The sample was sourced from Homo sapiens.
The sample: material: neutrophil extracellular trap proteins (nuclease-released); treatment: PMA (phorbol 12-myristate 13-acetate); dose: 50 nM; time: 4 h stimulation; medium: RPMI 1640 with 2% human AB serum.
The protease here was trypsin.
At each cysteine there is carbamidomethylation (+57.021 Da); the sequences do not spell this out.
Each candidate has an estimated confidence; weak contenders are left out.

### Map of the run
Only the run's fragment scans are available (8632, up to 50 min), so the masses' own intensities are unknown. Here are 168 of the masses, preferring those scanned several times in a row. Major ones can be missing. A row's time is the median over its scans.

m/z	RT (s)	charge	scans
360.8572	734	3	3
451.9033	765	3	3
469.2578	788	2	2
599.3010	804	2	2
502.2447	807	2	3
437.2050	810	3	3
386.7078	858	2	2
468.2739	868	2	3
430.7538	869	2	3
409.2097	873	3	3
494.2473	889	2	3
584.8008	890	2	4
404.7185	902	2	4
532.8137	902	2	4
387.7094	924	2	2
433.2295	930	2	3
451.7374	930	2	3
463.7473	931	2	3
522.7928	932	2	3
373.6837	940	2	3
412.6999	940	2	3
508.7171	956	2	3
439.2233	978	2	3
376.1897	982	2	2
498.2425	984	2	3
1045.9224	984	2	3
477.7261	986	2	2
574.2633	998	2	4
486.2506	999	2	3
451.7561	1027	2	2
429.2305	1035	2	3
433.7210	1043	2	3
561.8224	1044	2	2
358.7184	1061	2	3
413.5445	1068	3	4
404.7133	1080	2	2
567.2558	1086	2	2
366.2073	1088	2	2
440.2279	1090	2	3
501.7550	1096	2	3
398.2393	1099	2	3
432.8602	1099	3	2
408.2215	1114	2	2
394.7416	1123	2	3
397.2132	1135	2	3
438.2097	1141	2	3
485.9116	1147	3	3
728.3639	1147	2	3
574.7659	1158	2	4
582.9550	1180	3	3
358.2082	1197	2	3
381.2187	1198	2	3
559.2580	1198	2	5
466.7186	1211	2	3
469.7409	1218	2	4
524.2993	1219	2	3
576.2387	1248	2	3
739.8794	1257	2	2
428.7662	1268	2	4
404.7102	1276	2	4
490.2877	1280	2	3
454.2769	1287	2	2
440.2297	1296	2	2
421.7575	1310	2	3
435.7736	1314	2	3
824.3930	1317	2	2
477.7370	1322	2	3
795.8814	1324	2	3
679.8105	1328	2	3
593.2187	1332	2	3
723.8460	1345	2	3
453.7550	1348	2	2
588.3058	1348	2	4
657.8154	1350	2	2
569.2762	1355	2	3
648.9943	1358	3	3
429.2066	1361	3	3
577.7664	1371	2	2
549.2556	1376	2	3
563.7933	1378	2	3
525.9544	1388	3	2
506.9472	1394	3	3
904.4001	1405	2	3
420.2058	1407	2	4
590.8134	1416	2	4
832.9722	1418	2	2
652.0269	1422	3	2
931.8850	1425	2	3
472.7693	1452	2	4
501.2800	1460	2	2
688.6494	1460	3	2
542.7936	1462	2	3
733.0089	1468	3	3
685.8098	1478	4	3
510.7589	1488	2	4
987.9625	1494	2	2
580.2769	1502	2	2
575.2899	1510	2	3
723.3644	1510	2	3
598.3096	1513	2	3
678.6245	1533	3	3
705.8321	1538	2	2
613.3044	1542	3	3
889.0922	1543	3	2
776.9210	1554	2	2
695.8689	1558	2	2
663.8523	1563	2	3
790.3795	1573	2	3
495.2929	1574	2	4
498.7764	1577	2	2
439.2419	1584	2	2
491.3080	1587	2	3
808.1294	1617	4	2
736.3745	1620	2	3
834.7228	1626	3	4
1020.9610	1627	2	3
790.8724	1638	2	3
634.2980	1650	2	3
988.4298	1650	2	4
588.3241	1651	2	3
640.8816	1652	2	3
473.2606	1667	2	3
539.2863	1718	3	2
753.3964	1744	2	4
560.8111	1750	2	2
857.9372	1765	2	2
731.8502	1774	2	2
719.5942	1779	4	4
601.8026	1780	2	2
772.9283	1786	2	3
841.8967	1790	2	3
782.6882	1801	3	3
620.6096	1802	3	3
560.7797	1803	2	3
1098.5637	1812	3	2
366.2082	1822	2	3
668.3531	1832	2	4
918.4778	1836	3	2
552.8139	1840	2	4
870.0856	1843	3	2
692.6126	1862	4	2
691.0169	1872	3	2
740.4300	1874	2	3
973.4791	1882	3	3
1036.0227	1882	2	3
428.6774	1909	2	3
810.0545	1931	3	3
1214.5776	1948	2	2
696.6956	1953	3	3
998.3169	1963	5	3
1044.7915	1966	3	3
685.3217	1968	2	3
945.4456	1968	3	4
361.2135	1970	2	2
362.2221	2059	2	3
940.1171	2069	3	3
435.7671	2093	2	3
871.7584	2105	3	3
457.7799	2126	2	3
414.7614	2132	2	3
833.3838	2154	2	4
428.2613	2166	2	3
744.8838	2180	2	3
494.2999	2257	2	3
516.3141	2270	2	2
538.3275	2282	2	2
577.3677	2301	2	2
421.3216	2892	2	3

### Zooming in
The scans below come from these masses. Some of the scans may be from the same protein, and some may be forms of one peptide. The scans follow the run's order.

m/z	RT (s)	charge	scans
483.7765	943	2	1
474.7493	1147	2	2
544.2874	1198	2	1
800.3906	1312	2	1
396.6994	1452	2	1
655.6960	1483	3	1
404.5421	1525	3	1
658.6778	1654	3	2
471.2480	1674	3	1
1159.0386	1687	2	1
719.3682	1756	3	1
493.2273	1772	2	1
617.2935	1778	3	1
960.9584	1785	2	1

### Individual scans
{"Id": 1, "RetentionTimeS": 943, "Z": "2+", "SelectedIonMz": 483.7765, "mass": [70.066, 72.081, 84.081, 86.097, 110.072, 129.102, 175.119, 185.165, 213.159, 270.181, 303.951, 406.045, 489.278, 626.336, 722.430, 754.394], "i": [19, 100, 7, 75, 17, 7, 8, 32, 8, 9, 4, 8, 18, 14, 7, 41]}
Proposed sequence: VLGAHNLSR (confidence 0.99)
From: Neutrophil elastase (ELANE, P08246)
Assignments:
y1 +R: 175.119
y4 +NLS: 489.278
y5 +H: 626.336
y7 +GA: 754.394
b2 +VL: 213.159
b3 +G: 270.181
a2: 185.165
imm V: 72.081
imm L/I: 86.097
imm H: 110.072

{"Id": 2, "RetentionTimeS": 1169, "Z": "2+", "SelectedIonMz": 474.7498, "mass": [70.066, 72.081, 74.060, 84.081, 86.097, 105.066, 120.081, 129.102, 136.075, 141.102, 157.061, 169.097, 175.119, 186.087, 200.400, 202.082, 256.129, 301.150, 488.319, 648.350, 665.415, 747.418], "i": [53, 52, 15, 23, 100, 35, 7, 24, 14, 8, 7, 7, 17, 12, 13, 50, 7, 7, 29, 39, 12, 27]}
Proposed sequence: SNVCTLVR (confidence 0.95)
From: Neutrophil elastase (ELANE, P08246)
Assignments:
y1 +R: 175.119
y4 +TLV: 488.319
y5 +C: 648.350
y6 +V: 747.418
b2 +SN: 202.082
b3 +V: 301.150
imm V: 72.081
imm T: 74.060
imm L/I: 86.097

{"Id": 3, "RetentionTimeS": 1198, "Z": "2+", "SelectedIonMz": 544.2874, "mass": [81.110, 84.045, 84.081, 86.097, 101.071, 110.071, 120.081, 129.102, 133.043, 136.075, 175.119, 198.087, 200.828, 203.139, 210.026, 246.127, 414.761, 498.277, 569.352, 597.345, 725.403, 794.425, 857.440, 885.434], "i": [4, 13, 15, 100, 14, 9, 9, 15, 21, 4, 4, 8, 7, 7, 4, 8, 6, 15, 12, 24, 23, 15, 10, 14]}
Proposed sequence: RLGNGVQCLA (confidence 0.85)
From: Neutrophil elastase (ELANE, P08246)
Assignments:
y2 +LA: 203.139
b5: 498.277
b6 +V: 597.345
b7 +Q: 725.403
b8 +C: 885.434
a6: 569.352
a8: 857.440
imm Q-NH3: 84.045
imm L/I: 86.097
imm Q: 101.071
imm C(cam): 133.043

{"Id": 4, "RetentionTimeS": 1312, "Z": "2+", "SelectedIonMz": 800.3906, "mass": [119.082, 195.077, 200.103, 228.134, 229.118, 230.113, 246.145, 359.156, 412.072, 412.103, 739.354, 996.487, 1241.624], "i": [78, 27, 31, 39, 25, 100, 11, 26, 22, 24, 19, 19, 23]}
Proposed sequence: TQEPTQQHFSVAQV (confidence 0.60)
From: Myeloblastin (PRTN3, P24158), if the peptide is right
Assignments:
y2 +QV: 246.145
y11: 1241.624
b2 +TQ: 230.113
b3 +E: 359.156
y2-H2O: 228.134
y2-NH3: 229.118
internal AQ: 200.103
internal PTQQHF: 739.354

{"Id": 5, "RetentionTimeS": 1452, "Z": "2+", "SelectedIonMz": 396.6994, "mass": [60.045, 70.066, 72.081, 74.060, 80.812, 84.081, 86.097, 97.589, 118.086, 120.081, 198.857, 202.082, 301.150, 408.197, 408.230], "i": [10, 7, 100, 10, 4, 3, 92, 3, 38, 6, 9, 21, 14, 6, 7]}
Proposed sequence: SNVCTLV (confidence 0.80)
From: Neutrophil elastase (ELANE, P08246), if the peptide is right
Assignments:
y1 +V: 118.086
b2 +SN: 202.082
b3 +V: 301.150
a1: 60.045
imm V: 72.081
imm T: 74.060
imm L/I: 86.097

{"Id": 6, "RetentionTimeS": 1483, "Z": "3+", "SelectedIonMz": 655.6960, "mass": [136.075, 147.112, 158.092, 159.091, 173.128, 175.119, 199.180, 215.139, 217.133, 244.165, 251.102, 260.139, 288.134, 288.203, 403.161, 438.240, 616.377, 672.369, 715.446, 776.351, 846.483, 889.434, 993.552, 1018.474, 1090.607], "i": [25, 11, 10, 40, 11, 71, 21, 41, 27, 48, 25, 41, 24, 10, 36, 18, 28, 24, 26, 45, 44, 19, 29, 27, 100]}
Proposed sequence: RARPHAWPFMVSLQLR (confidence 0.90)
From: Neutrophil elastase (ELANE, P08246)
Assignments:
y1 +R: 175.119
y2 +L: 288.203
y5 +SLQ: 616.377
y6 +V: 715.446
y7 +M: 846.483
y8 +F: 993.552
y9 +P: 1090.607
b7++: 438.240
y1-NH3: 158.092
b6-NH3: 672.369
imm W: 159.091

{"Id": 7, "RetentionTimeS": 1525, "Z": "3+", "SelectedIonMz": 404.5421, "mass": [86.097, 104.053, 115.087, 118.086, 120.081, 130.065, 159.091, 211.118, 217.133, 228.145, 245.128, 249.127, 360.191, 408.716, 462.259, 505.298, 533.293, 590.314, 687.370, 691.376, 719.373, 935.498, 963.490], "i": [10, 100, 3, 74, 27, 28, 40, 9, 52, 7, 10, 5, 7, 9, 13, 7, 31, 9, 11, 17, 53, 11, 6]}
Proposed sequence: ARPHAWPFMV (confidence 0.99)
From: Neutrophil elastase (ELANE, P08246)
Assignments:
y1 +V: 118.086
y2 +M: 249.127
b2 +AR: 228.145
b4 +PH: 462.259
b5 +A: 533.293
b6 +W: 719.373
b6++: 360.191
b7++ +P: 408.716
b8 +F: 963.490
b2-NH3: 211.118
a5: 505.298
a6: 691.376
a8: 935.498
internal PF-CO: 217.133
internal PF: 245.128
imm M: 104.053
imm F: 120.081
imm W: 159.091

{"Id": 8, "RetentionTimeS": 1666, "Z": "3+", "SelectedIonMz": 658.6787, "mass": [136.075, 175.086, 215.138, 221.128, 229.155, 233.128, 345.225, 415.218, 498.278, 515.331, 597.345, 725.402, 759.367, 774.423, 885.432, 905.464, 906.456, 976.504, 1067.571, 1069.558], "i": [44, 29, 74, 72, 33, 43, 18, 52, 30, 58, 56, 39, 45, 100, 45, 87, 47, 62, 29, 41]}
Against scan 3, this peptide measures about 886.45 Da heavier. Shared peaks include scan 3's b5, b6, b7 and b8.
Proposed sequence: RLGNGVQCLAMGW[+15.9949]GLLGR (confidence 0.50); else RLGNGVQCLAM[+15.9949]GWGLLGR (confidence 0.45)
Localization is not certain.
From: Neutrophil elastase (ELANE, P08246)
Assignments (first sequence):
y3 +LGR: 345.225
y5 +GL: 515.331
y7 +GW[+15.9949]: 774.423
y8 +M: 905.464
y9 +A: 976.504
b4++: 221.128
b5 +G: 498.278
b6 +V: 597.345
b7 +Q: 725.402
b8 +C: 885.432
b10 +LA: 1069.558

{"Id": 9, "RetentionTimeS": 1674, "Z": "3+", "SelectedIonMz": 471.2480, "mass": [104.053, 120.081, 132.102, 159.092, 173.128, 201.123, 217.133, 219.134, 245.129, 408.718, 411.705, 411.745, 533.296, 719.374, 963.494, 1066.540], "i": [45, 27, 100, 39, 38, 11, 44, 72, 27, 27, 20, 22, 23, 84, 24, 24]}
Against scan 7, the neutral mass is about 200.12 Da heavier. Shared peaks include scan 7's b5, b6, b7++ and b8.
Proposed sequence: ARPHAWPFMVSL (confidence 0.99)
From: Neutrophil elastase (ELANE, P08246)
Assignments:
y1 +L: 132.102
y2 +S: 219.134
b5: 533.296
b6 +W: 719.374
b7++ +P: 408.718
b8 +F: 963.494
y2-H2O: 201.123
internal PF-CO: 217.133
internal PF: 245.129
imm M: 104.053
imm F: 120.081
imm W: 159.092

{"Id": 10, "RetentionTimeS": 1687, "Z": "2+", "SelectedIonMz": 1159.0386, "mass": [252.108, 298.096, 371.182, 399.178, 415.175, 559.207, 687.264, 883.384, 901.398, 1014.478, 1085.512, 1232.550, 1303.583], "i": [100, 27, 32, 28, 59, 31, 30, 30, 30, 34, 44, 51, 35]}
Proposed sequence: GGHFCGATLIAPNFVMSAAHCV (confidence 0.90)
From: Neutrophil elastase (ELANE, P08246)
Assignments:
y3 +HCV: 415.175
y11: 1232.550
y12 +A: 1303.583
b3 +GGH: 252.108
b4 +F: 399.178
b5 +C: 559.207
b7 +GA: 687.264
b9 +TL: 901.398
b10 +I: 1014.478
b11 +A: 1085.512
b9-H2O: 883.384
a4: 371.182
internal HC: 298.096

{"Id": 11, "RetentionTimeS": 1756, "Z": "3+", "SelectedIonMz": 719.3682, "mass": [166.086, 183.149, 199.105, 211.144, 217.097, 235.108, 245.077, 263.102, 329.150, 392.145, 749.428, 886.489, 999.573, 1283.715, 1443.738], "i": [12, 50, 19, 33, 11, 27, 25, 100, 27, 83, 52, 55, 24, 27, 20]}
Proposed sequence: GDSGSPLVCNGLIHGIASFVR (confidence 0.90)
From: Neutrophil elastase (ELANE, P08246)
Assignments:
y7: 749.428
y8 +H: 886.489
y9 +I: 999.573
y12 +NGL: 1283.715
y13 +C: 1443.738

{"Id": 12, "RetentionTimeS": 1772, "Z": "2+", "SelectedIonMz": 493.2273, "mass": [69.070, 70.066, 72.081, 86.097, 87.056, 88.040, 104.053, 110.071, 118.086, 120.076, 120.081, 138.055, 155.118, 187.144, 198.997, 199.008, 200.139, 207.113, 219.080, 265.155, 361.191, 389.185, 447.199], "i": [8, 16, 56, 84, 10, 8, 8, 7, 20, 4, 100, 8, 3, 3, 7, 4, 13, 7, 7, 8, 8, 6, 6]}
Proposed sequence: AM[+15.9949]GIMNSFV (confidence 0.60)
From: Histone H2B type 1-D (H2BC5, P58876) (or a close relative), if the peptide is right
Assignments:
y1 +V: 118.086
y2 +F: 265.155
b2 +AM[+15.9949]: 219.080
b4 +GI: 389.185
a4: 361.191
imm V: 72.081
imm L/I: 86.097
imm N: 87.056
imm M: 104.053
imm F: 120.081

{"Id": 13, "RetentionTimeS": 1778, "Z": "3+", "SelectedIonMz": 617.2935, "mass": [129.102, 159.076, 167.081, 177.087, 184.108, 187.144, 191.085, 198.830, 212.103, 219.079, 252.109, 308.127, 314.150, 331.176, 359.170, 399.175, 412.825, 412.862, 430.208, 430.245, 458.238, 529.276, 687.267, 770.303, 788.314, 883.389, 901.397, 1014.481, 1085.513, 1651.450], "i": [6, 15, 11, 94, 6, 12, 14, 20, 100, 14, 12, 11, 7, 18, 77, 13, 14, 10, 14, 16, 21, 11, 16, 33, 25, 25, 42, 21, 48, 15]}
Relative to scan 10, the neutral mass is about 467.20 Da lighter. Shared peaks include that scan's b3, b4, b7, b9, b10 and b11.
Proposed sequence: GGHFCGATLIAPNFVMSA (confidence 0.99)
From: Neutrophil elastase (ELANE, P08246)
Assignments:
y2 +SA: 177.087
y3 +M: 308.127
b3 +GGH: 252.109
b4 +F: 399.175
b7 +CGA: 687.267
b8 +T: 788.314
b9 +L: 901.397
b10 +I: 1014.481
b11 +A: 1085.513
y2-H2O: 159.076
b4-H2O++: 191.085
b8-H2O: 770.303
b9-H2O: 883.389
internal PN-CO: 184.108
internal PN: 212.103
internal MS: 219.079
internal PNF: 359.170
internal APNF: 430.208
internal PNFV: 458.238

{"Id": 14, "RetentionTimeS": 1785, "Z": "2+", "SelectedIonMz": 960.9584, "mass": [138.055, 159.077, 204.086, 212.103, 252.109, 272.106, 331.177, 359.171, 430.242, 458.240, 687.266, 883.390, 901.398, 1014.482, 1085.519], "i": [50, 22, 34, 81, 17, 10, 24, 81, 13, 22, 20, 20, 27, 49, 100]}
Relative to scan 13, this peptide measures about 71.04 Da heavier. Shared peaks include that scan's b3, b7, b9, b10 and b11.
Proposed sequence: GGHFCGATLIAPNFVMSAA (confidence 0.90)
From: Neutrophil elastase (ELANE, P08246)
Assignments:
b3 +GGH: 252.109
b7: 687.266
b9 +TL: 901.398
b10 +I: 1014.482
b11 +A: 1085.519
b9-H2O: 883.390
internal SA: 159.077
internal PN: 212.103
internal PNF: 359.171
internal PNFV: 458.240

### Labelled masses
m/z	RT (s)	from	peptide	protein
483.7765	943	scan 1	VLGAHNLSR	ELANE
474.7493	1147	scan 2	SNVCTLVR	ELANE
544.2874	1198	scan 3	RLGNGVQCLA	ELANE
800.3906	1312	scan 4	TQEPTQQHFSVAQV (uncertain)	PRTN3, if the peptide is right
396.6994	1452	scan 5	SNVCTLV (uncertain)	ELANE, if the peptide is right
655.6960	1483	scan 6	RARPHAWPFMVSLQLR	ELANE
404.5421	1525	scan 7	ARPHAWPFMV	ELANE
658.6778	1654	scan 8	RLGNGVQCLAMGW[+15.9949]GLLGR (site uncertain)	ELANE
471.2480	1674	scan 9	ARPHAWPFMVSL	ELANE
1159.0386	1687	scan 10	GGHFCGATLIAPNFVMSAAHCV	ELANE
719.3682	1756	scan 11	GDSGSPLVCNGLIHGIASFVR	ELANE
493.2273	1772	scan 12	AM[+15.9949]GIMNSFV (uncertain)	H2BC5 (or a close relative), if the peptide is right
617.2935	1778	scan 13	GGHFCGATLIAPNFVMSA	ELANE
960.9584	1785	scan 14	GGHFCGATLIAPNFVMSAA	ELANE

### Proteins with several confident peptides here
- Scans 1, 2, 3, 6, 7, 8, 9, 10, 11, 13 and 14: 11 peptides of Neutrophil elastase (ELANE, P08246). These scans cover residues 35-72, 83-91, 144-161, 184-191 and 200-220 of its 267 residues. Scan 5 may belong here too.